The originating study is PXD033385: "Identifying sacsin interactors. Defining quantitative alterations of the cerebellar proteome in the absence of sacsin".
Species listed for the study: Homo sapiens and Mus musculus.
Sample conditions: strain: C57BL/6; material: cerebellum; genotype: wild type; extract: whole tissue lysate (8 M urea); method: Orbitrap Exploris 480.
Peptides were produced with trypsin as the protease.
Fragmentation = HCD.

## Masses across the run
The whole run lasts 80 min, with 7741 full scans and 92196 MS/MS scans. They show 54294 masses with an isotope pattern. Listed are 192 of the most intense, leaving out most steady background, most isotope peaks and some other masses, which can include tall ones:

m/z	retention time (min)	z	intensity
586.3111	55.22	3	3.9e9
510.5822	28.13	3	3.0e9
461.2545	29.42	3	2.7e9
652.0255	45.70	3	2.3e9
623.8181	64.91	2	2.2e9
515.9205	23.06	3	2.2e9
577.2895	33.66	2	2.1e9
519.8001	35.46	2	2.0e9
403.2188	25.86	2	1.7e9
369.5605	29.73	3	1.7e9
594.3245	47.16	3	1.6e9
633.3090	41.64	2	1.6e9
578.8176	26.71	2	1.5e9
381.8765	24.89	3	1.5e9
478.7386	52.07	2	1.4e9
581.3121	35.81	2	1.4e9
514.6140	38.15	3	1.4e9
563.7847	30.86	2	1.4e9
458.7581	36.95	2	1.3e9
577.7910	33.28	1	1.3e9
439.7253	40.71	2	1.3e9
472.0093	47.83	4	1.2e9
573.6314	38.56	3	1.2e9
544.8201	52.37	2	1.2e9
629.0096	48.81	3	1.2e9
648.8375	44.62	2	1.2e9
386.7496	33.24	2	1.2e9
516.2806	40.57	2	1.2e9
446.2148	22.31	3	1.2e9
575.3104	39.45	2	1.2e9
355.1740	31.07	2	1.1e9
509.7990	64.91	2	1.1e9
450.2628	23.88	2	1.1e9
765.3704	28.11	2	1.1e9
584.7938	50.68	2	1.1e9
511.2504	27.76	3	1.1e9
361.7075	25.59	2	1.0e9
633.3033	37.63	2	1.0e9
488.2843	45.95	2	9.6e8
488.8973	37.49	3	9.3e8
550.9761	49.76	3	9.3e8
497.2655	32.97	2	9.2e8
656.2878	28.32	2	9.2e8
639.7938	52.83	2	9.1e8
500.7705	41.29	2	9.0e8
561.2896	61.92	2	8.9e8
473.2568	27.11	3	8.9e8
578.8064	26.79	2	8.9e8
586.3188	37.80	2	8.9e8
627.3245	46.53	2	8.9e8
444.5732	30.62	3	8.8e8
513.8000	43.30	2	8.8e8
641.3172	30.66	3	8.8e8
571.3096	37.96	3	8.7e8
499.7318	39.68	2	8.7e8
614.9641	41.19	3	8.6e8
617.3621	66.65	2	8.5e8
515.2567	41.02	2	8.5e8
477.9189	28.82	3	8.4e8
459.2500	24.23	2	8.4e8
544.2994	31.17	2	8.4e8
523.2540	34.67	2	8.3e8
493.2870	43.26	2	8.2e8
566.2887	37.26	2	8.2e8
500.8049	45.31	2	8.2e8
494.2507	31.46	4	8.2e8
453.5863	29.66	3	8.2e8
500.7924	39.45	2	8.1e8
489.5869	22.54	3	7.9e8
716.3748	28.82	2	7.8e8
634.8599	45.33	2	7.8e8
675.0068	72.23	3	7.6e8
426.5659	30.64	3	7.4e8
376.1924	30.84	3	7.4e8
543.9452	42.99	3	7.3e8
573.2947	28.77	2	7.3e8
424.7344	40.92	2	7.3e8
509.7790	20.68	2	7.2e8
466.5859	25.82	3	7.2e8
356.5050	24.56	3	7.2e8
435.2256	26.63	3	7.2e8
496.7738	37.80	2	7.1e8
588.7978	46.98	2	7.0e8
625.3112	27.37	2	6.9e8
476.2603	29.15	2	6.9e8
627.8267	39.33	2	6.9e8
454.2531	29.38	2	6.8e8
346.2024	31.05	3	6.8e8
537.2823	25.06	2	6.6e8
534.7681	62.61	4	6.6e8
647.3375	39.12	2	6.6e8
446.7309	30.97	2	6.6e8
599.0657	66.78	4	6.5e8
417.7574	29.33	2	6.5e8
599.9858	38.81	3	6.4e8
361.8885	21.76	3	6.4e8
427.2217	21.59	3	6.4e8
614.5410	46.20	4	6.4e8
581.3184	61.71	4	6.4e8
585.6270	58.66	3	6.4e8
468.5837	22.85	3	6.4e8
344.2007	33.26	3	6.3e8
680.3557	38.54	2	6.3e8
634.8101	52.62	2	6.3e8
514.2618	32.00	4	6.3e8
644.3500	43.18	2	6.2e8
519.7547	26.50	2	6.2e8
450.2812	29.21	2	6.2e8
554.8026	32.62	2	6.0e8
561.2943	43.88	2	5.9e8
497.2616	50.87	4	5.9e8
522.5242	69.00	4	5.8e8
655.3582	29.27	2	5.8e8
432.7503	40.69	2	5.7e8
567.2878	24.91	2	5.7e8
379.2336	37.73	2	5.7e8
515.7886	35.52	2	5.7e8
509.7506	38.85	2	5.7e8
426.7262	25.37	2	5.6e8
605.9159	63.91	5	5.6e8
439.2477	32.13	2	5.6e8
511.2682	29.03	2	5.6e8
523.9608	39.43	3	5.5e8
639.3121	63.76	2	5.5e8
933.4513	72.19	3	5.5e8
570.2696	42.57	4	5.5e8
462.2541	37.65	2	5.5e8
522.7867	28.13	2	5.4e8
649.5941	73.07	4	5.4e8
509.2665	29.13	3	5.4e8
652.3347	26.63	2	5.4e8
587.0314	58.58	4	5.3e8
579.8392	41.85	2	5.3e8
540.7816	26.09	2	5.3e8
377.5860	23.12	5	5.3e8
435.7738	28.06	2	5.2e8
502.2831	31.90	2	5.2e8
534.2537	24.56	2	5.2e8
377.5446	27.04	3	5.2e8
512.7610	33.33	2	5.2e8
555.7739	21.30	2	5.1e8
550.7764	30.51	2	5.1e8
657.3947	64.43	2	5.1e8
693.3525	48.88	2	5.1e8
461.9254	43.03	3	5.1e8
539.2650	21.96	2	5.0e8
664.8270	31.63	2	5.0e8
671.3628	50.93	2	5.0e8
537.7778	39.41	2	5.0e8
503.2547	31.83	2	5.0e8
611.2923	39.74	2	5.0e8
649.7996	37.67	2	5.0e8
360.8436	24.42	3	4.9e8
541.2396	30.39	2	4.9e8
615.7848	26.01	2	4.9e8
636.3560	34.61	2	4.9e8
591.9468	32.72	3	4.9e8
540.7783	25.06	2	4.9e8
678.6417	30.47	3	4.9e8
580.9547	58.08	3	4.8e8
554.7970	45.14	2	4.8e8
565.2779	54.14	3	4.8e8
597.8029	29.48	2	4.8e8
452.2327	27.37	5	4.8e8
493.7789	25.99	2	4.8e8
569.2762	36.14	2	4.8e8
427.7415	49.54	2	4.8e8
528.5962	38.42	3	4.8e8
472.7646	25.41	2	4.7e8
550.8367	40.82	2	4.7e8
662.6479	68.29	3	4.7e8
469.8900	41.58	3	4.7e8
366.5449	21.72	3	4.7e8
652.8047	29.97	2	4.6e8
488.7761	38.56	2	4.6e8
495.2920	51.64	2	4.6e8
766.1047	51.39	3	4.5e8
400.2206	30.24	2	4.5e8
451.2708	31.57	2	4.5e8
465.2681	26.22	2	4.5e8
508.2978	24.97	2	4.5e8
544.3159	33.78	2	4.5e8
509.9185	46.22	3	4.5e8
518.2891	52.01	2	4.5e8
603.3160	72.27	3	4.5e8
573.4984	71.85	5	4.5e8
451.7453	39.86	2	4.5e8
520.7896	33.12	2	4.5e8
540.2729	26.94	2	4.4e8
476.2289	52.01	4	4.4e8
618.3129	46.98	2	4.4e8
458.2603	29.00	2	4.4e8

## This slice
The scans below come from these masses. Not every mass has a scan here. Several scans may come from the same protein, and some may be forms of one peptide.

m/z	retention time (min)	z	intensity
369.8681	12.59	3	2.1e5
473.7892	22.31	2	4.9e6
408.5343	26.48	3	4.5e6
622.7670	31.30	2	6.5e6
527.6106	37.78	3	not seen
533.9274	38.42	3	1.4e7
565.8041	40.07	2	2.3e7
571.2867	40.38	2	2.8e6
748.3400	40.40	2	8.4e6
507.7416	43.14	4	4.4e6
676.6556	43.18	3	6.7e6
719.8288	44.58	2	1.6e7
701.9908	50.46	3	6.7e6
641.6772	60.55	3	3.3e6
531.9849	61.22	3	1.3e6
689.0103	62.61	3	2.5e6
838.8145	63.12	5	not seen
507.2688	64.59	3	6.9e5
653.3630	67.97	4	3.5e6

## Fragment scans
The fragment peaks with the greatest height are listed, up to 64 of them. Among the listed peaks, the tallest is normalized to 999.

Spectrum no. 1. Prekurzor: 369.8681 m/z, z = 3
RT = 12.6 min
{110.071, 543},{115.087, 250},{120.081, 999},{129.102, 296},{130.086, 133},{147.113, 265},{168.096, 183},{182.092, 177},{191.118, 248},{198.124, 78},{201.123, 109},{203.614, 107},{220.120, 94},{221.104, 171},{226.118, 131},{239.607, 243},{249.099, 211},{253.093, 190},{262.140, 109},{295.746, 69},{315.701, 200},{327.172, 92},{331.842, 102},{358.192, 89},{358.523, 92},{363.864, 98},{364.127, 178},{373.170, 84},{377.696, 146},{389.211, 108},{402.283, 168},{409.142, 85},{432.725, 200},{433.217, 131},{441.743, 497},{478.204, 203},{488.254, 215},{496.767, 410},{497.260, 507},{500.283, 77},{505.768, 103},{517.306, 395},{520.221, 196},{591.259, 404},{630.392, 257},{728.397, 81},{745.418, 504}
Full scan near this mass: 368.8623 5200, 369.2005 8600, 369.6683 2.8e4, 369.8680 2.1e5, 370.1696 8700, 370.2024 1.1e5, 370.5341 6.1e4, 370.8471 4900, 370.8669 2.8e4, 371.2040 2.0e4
Assignments:
* 147.11 = y1
* 402.28 = y3
* 517.31 = y4
* 630.39 = y5
* 315.70 = y5++
* 745.42 = y6
* 441.74 = y7++
* 505.77 = y8++
* 226.12 = b2
* 182.09 = b3++
* 478.20 = b4
* 239.61 = b4++
* 129.10 = y1-H2O
* 130.09 = y1-NH3
* 500.28 = y4-NH3
* 728.40 = y6-NH3
* 496.77 = y8-H2O++
* 497.26 = y8-NH3++
* 198.12 = a2
* 363.86 = precursor-H2O+++
* 253.09 = HD internal
* 110.07 = Imm-H
Assignment: PQHDLDRVK
Conf.: almost certain, 99%
From: Cytochrome b-c1 complex subunit Rieske, mitochondrial (Uqcrfs1, Q9CR68) (or a close relative)

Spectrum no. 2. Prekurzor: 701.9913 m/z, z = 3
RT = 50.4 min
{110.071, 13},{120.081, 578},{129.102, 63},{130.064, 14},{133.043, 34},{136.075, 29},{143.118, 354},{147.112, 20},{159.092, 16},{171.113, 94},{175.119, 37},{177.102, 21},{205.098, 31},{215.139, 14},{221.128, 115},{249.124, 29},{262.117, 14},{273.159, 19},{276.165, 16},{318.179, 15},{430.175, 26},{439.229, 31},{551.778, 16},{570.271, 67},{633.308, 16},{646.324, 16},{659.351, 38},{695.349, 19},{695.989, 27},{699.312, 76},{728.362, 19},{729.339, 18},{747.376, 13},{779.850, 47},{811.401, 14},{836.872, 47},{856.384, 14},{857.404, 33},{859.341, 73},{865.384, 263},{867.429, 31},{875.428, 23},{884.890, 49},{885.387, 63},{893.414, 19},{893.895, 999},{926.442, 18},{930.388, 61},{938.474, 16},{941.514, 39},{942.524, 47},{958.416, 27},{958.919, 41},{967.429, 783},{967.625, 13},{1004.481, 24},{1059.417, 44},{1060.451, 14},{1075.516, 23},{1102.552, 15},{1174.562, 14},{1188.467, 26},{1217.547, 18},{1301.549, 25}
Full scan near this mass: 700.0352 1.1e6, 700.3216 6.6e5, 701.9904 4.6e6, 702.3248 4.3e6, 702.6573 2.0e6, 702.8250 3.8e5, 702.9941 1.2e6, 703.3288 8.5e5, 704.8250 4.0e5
Assignments:
* 175.12 = y1
* 276.17 = y2
* 439.23 = y3
* 570.27 = y4
* 699.31 = y5
* 859.34 = y6
* 430.18 = y6++
* 930.39 = y7
* 1059.42 = y8
* 1188.47 = y9
* 1301.55 = y10
* 779.85 = y12++
* 836.87 = y13++
* 865.38 = y14++
* 893.90 = y15++
* 967.43 = y16++
* 171.11 = b2
* 318.18 = b3
* 856.38 = y14-H2O++
* 884.89 = y15-H2O++
* 885.39 = y15-NH3++
* 958.42 = y16-H2O++
* 958.92 = y16-NH3++
* 143.12 = a2
* 695.99 = precursor-H2O+++
* 177.10 = FG-CO internal
* 205.10 = FG internal
* 262.12 = FGG internal
* 120.08 = Imm-F
* 133.04 = Imm-C(cam)
* 136.08 = Imm-Y
Assignment: GLFGGNTRIEEAC(cam)EMYTR
Conf.: almost certain, 99%
From: Beta-soluble NSF attachment protein (Napb, P28663)

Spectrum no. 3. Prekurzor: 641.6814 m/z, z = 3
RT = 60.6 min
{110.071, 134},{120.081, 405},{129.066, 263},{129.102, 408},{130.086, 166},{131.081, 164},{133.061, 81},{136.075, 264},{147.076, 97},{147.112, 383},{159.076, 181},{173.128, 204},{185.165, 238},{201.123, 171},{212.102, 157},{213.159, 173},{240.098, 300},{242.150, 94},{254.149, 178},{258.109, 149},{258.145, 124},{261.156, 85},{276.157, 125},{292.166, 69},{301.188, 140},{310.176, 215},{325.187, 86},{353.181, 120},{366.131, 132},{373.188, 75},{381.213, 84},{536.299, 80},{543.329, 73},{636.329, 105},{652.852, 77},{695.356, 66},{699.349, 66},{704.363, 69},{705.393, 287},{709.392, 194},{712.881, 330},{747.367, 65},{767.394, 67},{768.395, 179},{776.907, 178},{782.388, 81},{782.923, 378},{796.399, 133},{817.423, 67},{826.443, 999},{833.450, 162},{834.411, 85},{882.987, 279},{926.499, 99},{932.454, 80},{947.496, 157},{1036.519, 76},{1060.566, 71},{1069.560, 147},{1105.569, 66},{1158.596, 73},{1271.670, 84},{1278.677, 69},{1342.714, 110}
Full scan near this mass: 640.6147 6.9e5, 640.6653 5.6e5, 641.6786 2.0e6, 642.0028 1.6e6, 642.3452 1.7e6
Assignments:
* 147.11 = y1
* 310.18 = y2
* 381.21 = y3
* 705.39 = y6
* 652.85 = y11++
* 709.39 = y12++
* 782.92 = y13++
* 826.44 = y14++
* 882.99 = y15++
* 926.50 = y16++
* 159.08 = b2
* 1105.57 = b10
* 129.10 = y1-H2O
* 130.09 = y1-NH3
* 292.17 = y2-H2O
* 147.08 = y2-NH3++
* 254.15 = b3-H2O
* 131.08 = a2
* 173.13 = SL-CO internal
* 201.12 = SL internal
* 212.10 = PN internal
* 325.19 = LPN internal
* 120.08 = Imm-F
* 136.08 = Imm-Y
Assignment: ASLSFLNRSELPNLAYK
Conf.: almost certain, 99%
From: Palmitoyl-protein thioesterase ABHD10, mitochondrial (Abhd10, Q6PE15)

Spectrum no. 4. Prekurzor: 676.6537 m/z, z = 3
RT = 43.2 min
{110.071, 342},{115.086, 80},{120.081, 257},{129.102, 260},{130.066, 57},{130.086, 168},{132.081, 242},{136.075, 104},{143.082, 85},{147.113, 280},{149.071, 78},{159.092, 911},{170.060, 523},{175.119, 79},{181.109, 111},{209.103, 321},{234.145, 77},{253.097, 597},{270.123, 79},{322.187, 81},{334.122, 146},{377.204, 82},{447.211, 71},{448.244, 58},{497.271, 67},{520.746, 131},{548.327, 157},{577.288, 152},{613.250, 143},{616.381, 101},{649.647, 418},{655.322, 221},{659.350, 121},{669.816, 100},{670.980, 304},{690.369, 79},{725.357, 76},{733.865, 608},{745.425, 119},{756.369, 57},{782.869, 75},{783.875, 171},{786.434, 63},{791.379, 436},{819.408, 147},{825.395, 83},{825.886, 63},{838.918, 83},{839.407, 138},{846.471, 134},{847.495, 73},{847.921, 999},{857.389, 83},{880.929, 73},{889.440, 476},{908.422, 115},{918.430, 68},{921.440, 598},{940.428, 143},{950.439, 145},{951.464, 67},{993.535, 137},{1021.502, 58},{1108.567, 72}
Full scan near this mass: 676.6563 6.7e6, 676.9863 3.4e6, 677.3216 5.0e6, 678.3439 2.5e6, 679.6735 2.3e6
Assignments:
* 147.11 = y1
* 616.38 = y5
* 745.43 = y6
* 846.47 = y7
* 993.54 = y8
* 497.27 = y8++
* 1108.57 = y9
* 733.87 = y12++
* 791.38 = y13++
* 847.92 = y14++
* 921.44 = y15++
* 334.12 = b2
* 447.21 = b3
* 129.10 = y1-H2O
* 130.09 = y1-NH3
* 725.36 = y12-NH3++
* 782.87 = y13-NH3++
* 838.92 = y14-H2O++
* 839.41 = y14-NH3++
* 889.44 = y15-CH4SO++
* 270.12 = b2-CH4SO
* 655.32 = precursor-CH4SO+++
* 670.98 = precursor-NH3+++
* 120.08 = Imm-F
* 159.09 = Imm-W
Assignment: WM(ox)IDSRDDFTEERLAK
Conf.: almost certain, 99%
From: Succinate dehydrogenase [ubiquinone] iron-sulfur subunit, mitochondrial (Sdhb, Q9CQA3)

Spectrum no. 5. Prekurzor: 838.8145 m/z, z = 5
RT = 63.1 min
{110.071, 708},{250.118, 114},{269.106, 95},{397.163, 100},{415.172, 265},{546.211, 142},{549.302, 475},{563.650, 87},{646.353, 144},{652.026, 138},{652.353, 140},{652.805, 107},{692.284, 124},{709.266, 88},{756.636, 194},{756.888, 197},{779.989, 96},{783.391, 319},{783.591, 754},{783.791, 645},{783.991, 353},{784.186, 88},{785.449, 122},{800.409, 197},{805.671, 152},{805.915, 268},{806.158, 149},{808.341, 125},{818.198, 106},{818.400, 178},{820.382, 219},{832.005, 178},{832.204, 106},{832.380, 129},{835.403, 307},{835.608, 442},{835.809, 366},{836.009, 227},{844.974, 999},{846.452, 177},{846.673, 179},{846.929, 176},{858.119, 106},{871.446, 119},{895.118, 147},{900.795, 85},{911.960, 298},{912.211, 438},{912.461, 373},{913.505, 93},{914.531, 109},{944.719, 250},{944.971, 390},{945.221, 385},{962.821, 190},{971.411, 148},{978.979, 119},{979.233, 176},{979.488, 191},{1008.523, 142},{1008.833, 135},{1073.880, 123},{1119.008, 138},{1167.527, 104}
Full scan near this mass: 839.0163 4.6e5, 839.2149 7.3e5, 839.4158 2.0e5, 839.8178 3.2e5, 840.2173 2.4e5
Assignments:
* 785.45 = y7
* 844.97 = y15++
* 563.65 = y15+++
* 913.51 = y16++
* 652.03 = y17+++
* 858.12 = y22+++
* 900.80 = y23+++
* 962.82 = y24+++
* 1008.52 = y25+++
* 1073.88 = y27+++
* 783.39 = y32^5
* 415.17 = b3
* 546.21 = b4
* 709.27 = b5
* 808.34 = b6
* 971.41 = b7
* 1167.53 = b9
* 652.81 = b10++
* 1119.01 = b17++
* 397.16 = b3-H2O
* 250.12 = a2
* 835.40 = precursor-NH3^5
* 110.07 = Imm-H
* 783.59 = y32^5 isotope
* 783.79 = y32^5 2nd isotope
* 783.99 = y32^5 3rd isotope
* 835.61 = precursor-NH3^5 isotope
* 835.81 = precursor-NH3^5 2nd isotope
* 836.01 = precursor-NH3^5 3rd isotope
Assignment: NYHMYVYPVHWQFNELDQHPADRILTHSELAPLR
Conf.: highly likely, 90%
From: SPARC-like protein 1 (Sparcl1, P70663)

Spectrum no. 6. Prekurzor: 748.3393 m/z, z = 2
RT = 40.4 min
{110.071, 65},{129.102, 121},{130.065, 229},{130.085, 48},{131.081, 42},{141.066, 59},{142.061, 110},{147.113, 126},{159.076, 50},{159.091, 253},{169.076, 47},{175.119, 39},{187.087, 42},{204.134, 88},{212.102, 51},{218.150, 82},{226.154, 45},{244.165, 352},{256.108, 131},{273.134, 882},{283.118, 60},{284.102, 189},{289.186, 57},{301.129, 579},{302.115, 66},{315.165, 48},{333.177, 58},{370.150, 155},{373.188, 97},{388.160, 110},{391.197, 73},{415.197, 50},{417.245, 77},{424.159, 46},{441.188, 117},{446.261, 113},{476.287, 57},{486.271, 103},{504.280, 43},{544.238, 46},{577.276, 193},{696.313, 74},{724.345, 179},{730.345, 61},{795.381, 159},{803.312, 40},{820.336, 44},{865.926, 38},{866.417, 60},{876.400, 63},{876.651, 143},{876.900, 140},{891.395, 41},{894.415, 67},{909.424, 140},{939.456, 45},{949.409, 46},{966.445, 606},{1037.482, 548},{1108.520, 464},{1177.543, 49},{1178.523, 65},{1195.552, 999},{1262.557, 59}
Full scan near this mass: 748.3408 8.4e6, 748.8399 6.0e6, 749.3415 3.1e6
Assignments:
* 147.11 = y1
* 218.15 = y2
* 289.19 = y3
* 417.25 = y4
* 577.28 = y5
* 724.35 = y6
* 795.38 = y7
* 909.42 = y8
* 966.45 = y9
* 1037.48 = y10
* 1108.52 = y11
* 1195.55 = y12
* 301.13 = b2
* 388.16 = b3
* 129.10 = y1-H2O
* 130.09 = y1-NH3
* 1177.54 = y12-H2O
* 1178.52 = y12-NH3
* 283.12 = b2-H2O
* 284.10 = b2-NH3
* 370.15 = b3-H2O
* 441.19 = b4-H2O
* 273.13 = a2
* 131.08 = SA-CO internal
* 141.07 = SA-H2O internal
* 159.08 = SA internal
* 159.09 = Imm-W
Assignment: NWSAAGNAFC(cam)QAAK
Conf.: almost certain, 99%
From: Beta-soluble NSF attachment protein (Napb, P28663)

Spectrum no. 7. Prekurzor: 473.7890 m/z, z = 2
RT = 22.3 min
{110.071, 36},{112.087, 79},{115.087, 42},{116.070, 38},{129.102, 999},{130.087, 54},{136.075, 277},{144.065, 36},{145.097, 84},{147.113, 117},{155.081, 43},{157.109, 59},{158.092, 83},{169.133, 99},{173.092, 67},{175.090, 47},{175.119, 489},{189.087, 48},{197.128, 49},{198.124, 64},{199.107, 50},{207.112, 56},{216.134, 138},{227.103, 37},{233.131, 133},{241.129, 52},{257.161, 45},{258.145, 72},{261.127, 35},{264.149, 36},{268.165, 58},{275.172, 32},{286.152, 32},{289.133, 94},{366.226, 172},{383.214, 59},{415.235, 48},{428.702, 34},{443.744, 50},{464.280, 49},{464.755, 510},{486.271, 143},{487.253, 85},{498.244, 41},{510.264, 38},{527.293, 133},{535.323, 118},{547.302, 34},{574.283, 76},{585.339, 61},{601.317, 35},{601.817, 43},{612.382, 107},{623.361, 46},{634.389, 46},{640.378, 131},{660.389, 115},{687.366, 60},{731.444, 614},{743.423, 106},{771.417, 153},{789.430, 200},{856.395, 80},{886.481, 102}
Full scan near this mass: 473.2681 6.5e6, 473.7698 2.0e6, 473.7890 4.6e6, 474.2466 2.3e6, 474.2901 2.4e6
Assignments:
* 147.11 = y1
* 535.32 = y5
* 268.17 = y5++
* 634.39 = y6
* 731.44 = y7
* 366.23 = y7++
* 216.13 = b2
* 129.10 = y1-H2O
* 130.09 = y1-NH3
* 198.12 = b2-H2O
* 199.11 = b2-NH3
* 415.24 = PVAF internal
* 486.27 = PVAFA internal
* 585.34 = PVAFAV internal
Assignment: SKPVAFAVK
Conf.: almost certain, 98%
From: Voltage-dependent L-type calcium channel subunit beta-4 (Cacnb4, Q8R0S4)

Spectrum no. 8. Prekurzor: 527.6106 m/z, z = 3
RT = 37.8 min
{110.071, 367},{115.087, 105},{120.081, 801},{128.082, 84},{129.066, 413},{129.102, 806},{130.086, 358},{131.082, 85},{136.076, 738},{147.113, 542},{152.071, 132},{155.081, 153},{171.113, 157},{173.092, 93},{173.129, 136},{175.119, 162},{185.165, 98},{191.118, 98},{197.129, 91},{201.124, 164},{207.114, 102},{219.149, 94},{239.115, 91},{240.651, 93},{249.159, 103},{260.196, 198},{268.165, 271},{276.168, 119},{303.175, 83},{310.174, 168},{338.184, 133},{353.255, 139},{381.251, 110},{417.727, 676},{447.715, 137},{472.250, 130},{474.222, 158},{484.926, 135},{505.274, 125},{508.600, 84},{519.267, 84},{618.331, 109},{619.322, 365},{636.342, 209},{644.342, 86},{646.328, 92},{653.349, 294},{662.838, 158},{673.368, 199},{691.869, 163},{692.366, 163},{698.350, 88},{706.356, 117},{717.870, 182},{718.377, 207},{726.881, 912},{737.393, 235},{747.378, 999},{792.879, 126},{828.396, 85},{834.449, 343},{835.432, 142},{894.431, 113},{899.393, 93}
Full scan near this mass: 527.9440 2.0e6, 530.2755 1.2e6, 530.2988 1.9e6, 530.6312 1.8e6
Assignments:
* 147.11 = y1
* 636.34 = y5
* 737.39 = y6
* 834.45 = y7
* 417.73 = y7++
* 726.88 = y12++
* 484.93 = y12+++
* 508.60 = y13+++
* 129.07 = b2
* 519.27 = b5
* 747.38 = b7
* 129.10 = y1-H2O
* 130.09 = y1-NH3
* 618.33 = y5-H2O
* 619.32 = y5-NH3
* 472.25 = SRLD internal
* 120.08 = Imm-F
Assignment: GAFSRLDPTGRFEK
Conf.: almost certain, 99%
From: 2,4-dienoyl-CoA reductase [(3E)-enoyl-CoA-producing], mitochondrial (Decr1, Q9CQ62)

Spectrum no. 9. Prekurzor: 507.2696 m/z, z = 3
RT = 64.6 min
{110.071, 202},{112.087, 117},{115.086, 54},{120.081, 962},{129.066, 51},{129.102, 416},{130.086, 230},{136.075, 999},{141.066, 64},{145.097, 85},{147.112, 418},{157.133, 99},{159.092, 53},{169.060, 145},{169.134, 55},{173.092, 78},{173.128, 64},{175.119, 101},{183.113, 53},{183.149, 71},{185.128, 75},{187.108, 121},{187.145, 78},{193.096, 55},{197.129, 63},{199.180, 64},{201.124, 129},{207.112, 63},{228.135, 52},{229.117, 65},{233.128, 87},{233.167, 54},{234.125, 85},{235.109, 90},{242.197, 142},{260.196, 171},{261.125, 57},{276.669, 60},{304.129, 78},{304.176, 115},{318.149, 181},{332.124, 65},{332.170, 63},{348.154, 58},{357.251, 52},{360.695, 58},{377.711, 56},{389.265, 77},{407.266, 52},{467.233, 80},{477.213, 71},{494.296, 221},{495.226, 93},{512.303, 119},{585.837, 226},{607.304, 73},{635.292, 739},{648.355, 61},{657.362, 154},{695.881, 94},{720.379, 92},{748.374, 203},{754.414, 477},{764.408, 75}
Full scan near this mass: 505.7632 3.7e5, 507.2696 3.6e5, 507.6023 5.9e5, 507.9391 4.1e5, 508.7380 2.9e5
Assignments:
* 147.11 = y1
* 260.20 = y2
* 407.27 = y3
* 494.30 = y4
* 657.36 = y5
* 754.41 = y6
* 377.71 = y6++
* 512.30 = y8++
* 585.84 = y9++
* 695.88 = y11++
* 129.10 = y1-H2O
* 130.09 = y1-NH3
* 169.06 = b2-H2O
* 332.12 = b3-H2O
* 635.29 = b5-H2O
* 318.15 = b5-H2O++
* 748.37 = b6-H2O
* 207.11 = SF-CO internal
* 233.13 = PY-CO internal
* 235.11 = SF internal
* 261.13 = PY internal
* 304.18 = FR internal
* 348.15 = PYS internal
* 495.23 = PYSF internal
* 112.09 = Imm-R-NH3
* 120.08 = Imm-F
* 136.08 = Imm-Y
Assignment: EGYFRIPYSFIK
Conf.: almost certain, 99%
From: Palmitoyl-protein thioesterase ABHD10, mitochondrial (Abhd10, Q6PE15)

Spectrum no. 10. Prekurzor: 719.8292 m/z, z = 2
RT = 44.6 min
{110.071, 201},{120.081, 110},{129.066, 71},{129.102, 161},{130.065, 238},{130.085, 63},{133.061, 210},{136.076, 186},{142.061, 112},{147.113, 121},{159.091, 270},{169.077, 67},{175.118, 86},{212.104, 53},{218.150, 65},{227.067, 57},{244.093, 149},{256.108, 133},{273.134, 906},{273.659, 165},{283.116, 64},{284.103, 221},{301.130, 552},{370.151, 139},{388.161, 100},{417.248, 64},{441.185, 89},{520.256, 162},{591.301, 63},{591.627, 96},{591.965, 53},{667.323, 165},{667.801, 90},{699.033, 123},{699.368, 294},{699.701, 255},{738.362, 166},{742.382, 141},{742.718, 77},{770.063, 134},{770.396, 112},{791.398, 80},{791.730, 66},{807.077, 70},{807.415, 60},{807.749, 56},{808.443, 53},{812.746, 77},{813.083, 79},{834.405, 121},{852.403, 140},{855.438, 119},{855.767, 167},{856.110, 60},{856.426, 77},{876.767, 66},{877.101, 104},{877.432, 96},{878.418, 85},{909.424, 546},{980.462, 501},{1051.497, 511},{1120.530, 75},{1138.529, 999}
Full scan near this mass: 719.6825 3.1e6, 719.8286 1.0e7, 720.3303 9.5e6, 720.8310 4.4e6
Relative to scan 6, the neutral mass is about 57.02 Da lighter. Shared peaks include scan 6's b2, b3, y1, y2 and y4. Shifted by that mass: that scan's y5 to 520.26, y6 to 667.32, y7 to 738.36, y8 to 852.40, y9 to 909.42.
Assignments:
* 147.11 = y1
* 218.15 = y2
* 417.25 = y4
* 520.26 = y5
* 667.32 = y6
* 738.36 = y7
* 852.40 = y8
* 909.42 = y9
* 980.46 = y10
* 1051.50 = y11
* 1138.53 = y12
* 301.13 = b2
* 388.16 = b3
* 129.10 = y1-H2O
* 130.09 = y1-NH3
* 1120.53 = y12-H2O
* 283.12 = b2-H2O
* 284.10 = b2-NH3
* 370.15 = b3-H2O
* 441.19 = b4-H2O
* 273.13 = a2
* 129.07 = AG internal
* 120.08 = Imm-F
* 159.09 = Imm-W
Assignment: NWSAAGNAFCQAAK
Conf.: almost certain, 99%
From: Beta-soluble NSF attachment protein (Napb, P28663)

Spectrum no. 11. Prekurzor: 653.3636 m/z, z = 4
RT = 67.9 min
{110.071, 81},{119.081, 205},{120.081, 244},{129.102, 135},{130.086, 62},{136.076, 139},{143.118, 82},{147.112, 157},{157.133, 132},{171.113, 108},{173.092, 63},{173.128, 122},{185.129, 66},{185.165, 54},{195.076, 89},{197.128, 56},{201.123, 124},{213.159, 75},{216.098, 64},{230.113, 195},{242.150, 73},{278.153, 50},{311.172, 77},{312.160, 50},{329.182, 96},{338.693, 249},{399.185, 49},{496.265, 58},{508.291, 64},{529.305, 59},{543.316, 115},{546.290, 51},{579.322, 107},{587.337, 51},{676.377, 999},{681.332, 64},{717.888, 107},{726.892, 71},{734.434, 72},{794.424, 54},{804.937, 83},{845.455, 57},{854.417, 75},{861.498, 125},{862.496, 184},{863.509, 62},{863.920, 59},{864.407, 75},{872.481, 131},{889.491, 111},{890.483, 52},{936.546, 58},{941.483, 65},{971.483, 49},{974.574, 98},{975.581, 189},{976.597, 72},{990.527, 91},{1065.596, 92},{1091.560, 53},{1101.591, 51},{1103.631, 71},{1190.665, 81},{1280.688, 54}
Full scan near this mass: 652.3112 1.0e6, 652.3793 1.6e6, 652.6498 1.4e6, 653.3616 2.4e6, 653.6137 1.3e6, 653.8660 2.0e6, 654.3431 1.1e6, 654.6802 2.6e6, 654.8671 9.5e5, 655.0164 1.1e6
Assignments:
* 508.29 = y4
* 579.32 = y5
* 676.38 = y6
* 338.69 = y6++
* 889.49 = y8
* 971.48 = b10
* 1280.69 = b13
* 726.89 = b15++
* 804.94 = b17++
* 861.50 = b18++
* 312.16 = b3-H2O
* 399.19 = b4-H2O
* 717.89 = b15-H2O++
* 311.17 = NVP internal
* 329.18 = ATVG internal
* 120.08 = Imm-F
Assignment: ESLSGQAAARPLVATVGLNVPASVRF
Conf.: highly likely, 90%
From: Cytochrome b-c1 complex subunit Rieske, mitochondrial (Uqcrfs1, Q9CR68)

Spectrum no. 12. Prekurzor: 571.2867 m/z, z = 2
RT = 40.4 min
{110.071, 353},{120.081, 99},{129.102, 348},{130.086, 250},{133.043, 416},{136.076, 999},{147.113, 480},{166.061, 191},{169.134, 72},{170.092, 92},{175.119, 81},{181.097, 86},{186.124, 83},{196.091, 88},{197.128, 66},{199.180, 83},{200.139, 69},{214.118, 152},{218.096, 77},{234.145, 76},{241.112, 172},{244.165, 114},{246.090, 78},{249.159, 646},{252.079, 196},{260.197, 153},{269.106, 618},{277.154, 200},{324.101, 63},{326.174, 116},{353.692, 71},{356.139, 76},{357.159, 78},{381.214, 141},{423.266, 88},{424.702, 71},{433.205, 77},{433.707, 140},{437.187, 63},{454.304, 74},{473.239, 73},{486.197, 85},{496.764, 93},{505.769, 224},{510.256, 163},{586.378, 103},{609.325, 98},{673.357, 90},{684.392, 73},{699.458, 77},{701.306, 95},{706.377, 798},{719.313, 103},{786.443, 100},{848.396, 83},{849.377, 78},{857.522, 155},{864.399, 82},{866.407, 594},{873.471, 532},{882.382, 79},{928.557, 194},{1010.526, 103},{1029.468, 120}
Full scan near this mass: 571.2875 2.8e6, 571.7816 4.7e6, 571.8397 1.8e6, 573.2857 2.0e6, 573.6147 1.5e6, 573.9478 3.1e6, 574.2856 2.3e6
Assignments:
* 147.11 = y1
* 260.20 = y2
* 673.36 = y5
* 786.44 = y6
* 873.47 = y7
* 1010.53 = y8
* 505.77 = y8++
* 269.11 = b2
* 356.14 = b3
* 719.31 = b6
* 882.38 = b7
* 129.10 = y1-H2O
* 130.09 = y1-NH3
* 496.76 = y8-H2O++
* 701.31 = b6-H2O
* 241.11 = a2
* 110.07 = Imm-H
* 136.08 = Imm-Y
Assignment: MHSLSYYLK
Conf.: almost certain, 99%
From: SPARC-like protein 1 (Sparcl1, P70663)

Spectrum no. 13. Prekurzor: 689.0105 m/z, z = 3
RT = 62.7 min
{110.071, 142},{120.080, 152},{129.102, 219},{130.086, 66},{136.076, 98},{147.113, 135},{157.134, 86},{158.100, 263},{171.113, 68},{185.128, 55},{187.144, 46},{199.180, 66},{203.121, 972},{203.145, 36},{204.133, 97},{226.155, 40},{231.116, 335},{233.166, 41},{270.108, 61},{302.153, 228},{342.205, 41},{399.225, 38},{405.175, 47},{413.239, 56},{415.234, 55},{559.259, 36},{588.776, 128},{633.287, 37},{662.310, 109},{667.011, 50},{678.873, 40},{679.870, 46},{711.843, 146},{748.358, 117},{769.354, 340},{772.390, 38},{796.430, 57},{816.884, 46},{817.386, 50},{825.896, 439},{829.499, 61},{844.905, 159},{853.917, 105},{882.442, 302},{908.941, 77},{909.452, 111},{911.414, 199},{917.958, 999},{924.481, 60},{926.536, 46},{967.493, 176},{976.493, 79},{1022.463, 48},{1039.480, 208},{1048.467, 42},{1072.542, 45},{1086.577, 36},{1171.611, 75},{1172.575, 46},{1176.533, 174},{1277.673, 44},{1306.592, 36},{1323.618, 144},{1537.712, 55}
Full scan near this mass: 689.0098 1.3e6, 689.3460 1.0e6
Assignments:
* 147.11 = y1
* 748.36 = y7
* 911.41 = y8
* 1039.48 = y9
* 1176.53 = y10
* 588.78 = y10++
* 1323.62 = y11
* 662.31 = y11++
* 711.84 = y12++
* 1537.71 = y13
* 769.35 = y13++
* 825.90 = y14++
* 882.44 = y15++
* 917.96 = y16++
* 967.49 = y17++
* 231.12 = b2
* 302.15 = b3
* 415.23 = b4
* 129.10 = y1-H2O
* 130.09 = y1-NH3
* 1022.46 = y9-NH3
* 1306.59 = y11-NH3
* 816.88 = y14-H2O++
* 817.39 = y14-NH3++
* 908.94 = y16-H2O++
* 909.45 = y16-NH3++
* 203.12 = a2
* 157.13 = AL-CO internal
* 171.11 = VA internal
* 185.13 = AL internal
* 342.21 = LID internal
* 413.24 = ALID internal
* 110.07 = Imm-H
* 120.08 = Imm-F
* 136.08 = Imm-Y
Assignment: MVALIDVFHQYSGREGDK
Conf.: almost certain, 99%
From: Protein S100-B (S100b, P50114)

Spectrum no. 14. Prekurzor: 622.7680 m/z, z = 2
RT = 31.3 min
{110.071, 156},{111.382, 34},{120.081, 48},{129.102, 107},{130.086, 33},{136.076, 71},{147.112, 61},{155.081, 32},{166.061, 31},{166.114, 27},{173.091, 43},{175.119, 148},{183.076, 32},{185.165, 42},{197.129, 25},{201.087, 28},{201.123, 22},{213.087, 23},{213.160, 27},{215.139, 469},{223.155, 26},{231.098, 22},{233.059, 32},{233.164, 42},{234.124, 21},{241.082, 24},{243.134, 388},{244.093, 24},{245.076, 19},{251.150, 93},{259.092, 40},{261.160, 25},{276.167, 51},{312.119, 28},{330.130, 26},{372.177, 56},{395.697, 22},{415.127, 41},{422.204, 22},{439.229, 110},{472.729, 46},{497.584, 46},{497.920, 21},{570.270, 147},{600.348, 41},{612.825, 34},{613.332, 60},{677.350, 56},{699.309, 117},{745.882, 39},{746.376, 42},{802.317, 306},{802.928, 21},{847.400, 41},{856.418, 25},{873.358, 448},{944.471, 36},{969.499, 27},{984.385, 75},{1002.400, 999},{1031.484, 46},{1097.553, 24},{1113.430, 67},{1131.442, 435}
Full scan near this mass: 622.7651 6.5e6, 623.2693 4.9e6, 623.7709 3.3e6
Against scan 2, the neutral mass is about 859.43 Da lighter. Shared peaks include scan 2's y1, y2, y3, y4 and y5.
Assignments:
* 175.12 = y1
* 276.17 = y2
* 439.23 = y3
* 570.27 = y4
* 699.31 = y5
* 802.32 = y6
* 873.36 = y7
* 1002.40 = y8
* 1131.44 = y9
* 243.13 = b2
* 372.18 = b3
* 422.20 = y3-NH3
* 984.39 = y8-H2O
* 1113.43 = y9-H2O
* 215.14 = a2
* 173.09 = EA-CO internal
* 183.08 = EA-H2O internal
* 201.09 = EA internal
* 231.10 = EE-CO internal
* 233.06 = CE internal
* 241.08 = EE-H2O internal
* 259.09 = EE internal
* 312.12 = EEA-H2O internal
* 330.13 = EEA internal
* 136.08 = Imm-Y
Assignment: IEEACEMYTR
Conf.: almost certain, 99%
From: Beta-soluble NSF attachment protein (Napb, P28663)

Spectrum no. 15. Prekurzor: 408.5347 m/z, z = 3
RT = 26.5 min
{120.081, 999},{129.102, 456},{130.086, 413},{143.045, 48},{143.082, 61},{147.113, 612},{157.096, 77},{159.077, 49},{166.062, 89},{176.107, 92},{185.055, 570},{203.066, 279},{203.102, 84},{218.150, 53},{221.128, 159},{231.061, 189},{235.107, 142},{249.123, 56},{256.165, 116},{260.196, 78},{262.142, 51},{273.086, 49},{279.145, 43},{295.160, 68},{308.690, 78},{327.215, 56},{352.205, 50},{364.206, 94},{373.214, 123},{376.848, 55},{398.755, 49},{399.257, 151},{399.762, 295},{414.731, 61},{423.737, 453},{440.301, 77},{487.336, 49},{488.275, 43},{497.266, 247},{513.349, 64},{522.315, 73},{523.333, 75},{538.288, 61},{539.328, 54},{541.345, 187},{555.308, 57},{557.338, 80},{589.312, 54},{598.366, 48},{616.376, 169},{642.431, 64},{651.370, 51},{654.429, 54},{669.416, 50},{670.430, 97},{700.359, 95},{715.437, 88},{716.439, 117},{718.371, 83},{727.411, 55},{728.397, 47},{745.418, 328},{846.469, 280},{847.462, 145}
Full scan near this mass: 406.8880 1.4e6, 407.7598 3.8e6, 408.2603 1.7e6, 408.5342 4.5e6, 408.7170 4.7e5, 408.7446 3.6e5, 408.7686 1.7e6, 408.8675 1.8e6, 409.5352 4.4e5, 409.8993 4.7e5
Compared with scan 4, the neutral mass is about 804.36 Da lighter. The peaks in common include that scan's y1, y5, y6, y7 and y8++.
Assignments:
* 147.11 = y1
* 218.15 = y2
* 487.34 = y4
* 616.38 = y5
* 308.69 = y5++
* 745.42 = y6
* 373.21 = y6++
* 846.47 = y7
* 423.74 = y7++
* 497.27 = y8++
* 231.06 = b2
* 129.10 = y1-H2O
* 130.09 = y1-NH3
* 598.37 = y5-H2O
* 727.41 = y6-H2O
* 728.40 = y6-NH3
* 364.21 = y6-H2O++
* 414.73 = y7-H2O++
* 203.07 = a2
* 221.13 = FT-CO internal
* 249.12 = FT internal
* 120.08 = Imm-F
Assignment: DDFTEERLAK
Conf.: almost certain, 99%
From: Succinate dehydrogenase [ubiquinone] iron-sulfur subunit, mitochondrial (Sdhb, Q9CQA3)

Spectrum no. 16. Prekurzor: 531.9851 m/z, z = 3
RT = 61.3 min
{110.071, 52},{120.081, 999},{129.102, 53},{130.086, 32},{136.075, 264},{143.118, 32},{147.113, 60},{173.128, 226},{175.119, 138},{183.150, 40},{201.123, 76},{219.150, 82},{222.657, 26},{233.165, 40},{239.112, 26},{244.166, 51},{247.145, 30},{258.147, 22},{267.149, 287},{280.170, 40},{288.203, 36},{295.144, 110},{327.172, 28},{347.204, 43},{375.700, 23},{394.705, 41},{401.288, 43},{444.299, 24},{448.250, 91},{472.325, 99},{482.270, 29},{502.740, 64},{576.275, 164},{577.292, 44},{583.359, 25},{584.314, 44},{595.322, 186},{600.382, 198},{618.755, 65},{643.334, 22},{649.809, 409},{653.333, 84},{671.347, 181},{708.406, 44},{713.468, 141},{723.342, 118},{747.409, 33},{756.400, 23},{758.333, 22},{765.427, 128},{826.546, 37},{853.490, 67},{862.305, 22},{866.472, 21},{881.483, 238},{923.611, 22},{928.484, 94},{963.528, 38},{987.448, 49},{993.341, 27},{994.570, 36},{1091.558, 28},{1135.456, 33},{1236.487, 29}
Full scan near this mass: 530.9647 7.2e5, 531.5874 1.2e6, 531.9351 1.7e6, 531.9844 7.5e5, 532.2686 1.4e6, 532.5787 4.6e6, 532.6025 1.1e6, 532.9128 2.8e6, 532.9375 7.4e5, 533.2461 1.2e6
Assignments:
* 175.12 = y1
* 288.20 = y2
* 401.29 = y3
* 472.33 = y4
* 600.38 = y5
* 713.47 = y6
* 826.55 = y7
* 923.61 = y8
* 584.31 = b5
* 671.35 = b6
* 881.48 = b8
* 994.57 = b9
* 583.36 = y5-NH3
* 653.33 = b6-H2O
* 327.17 = b6-H2O++
* 375.70 = b7-H2O++
* 853.49 = a8
Assignment: RLQGESPLLQALIR
Conf.: almost certain, 99%
From: Nuclear receptor-interacting protein 2 (Nrip2, Q9JHR9)

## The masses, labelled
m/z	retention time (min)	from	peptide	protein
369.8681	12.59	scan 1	PQHDLDRVK	Uqcrfs1 (or a close relative)
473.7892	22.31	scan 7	SKPVAFAVK	Cacnb4
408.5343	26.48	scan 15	DDFTEERLAK	Sdhb
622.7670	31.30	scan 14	IEEACEMYTR	Napb
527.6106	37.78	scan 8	GAFSRLDPTGRFEK	Decr1
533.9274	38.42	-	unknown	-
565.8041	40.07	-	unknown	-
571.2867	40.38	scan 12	MHSLSYYLK	Sparcl1
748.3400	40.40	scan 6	NWSAAGNAFC(cam)QAAK	Napb
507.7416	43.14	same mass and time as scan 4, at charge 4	WM(ox)IDSRDDFTEERLAK	Sdhb
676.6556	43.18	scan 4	WM(ox)IDSRDDFTEERLAK	Sdhb
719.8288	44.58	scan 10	NWSAAGNAFCQAAK	Napb
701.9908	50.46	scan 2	GLFGGNTRIEEAC(cam)EMYTR	Napb
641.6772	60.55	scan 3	ASLSFLNRSELPNLAYK	Abhd10
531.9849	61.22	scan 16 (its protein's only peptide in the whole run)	RLQGESPLLQALIR	Nrip2 (rests on one peptide)
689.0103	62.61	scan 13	MVALIDVFHQYSGREGDK	S100b
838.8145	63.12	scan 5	NYHMYVYPVHWQFNELDQHPADRILTHSELAPLR	Sparcl1
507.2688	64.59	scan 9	EGYFRIPYSFIK	Abhd10
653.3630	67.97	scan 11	ESLSGQAAARPLVATVGLNVPASVRF	Uqcrfs1

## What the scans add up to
- Scans 1 and 11: 2 peptides of Cytochrome b-c1 complex subunit Rieske, mitochondrial (Uqcrfs1, Q9CR68). These scans cover residues 53-78 and 198-206 of its 274 residues. 1 of the peptides could also come from a close relative.
- Scans 2, 6, 10 and 14: 3 peptides of Beta-soluble NSF attachment protein (Napb, P28663). These scans cover residues 30-47 and 57-70 of its 298 residues.
- Scans 3 and 9: 2 peptides of Palmitoyl-protein thioesterase ABHD10, mitochondrial (Abhd10, Q6PE15). These scans cover residues 44-60 and 203-214 of its 297 residues.
- Scans 4 and 15: 2 peptides of Succinate dehydrogenase [ubiquinone] iron-sulfur subunit, mitochondrial (Sdhb, Q9CQA3). These scans cover residues 220-235 of its 282 residues.
- Scans 5 and 12: 2 peptides of SPARC-like protein 1 (Sparcl1, P70663). These scans cover residues 362-370 and 570-603 of its 650 residues.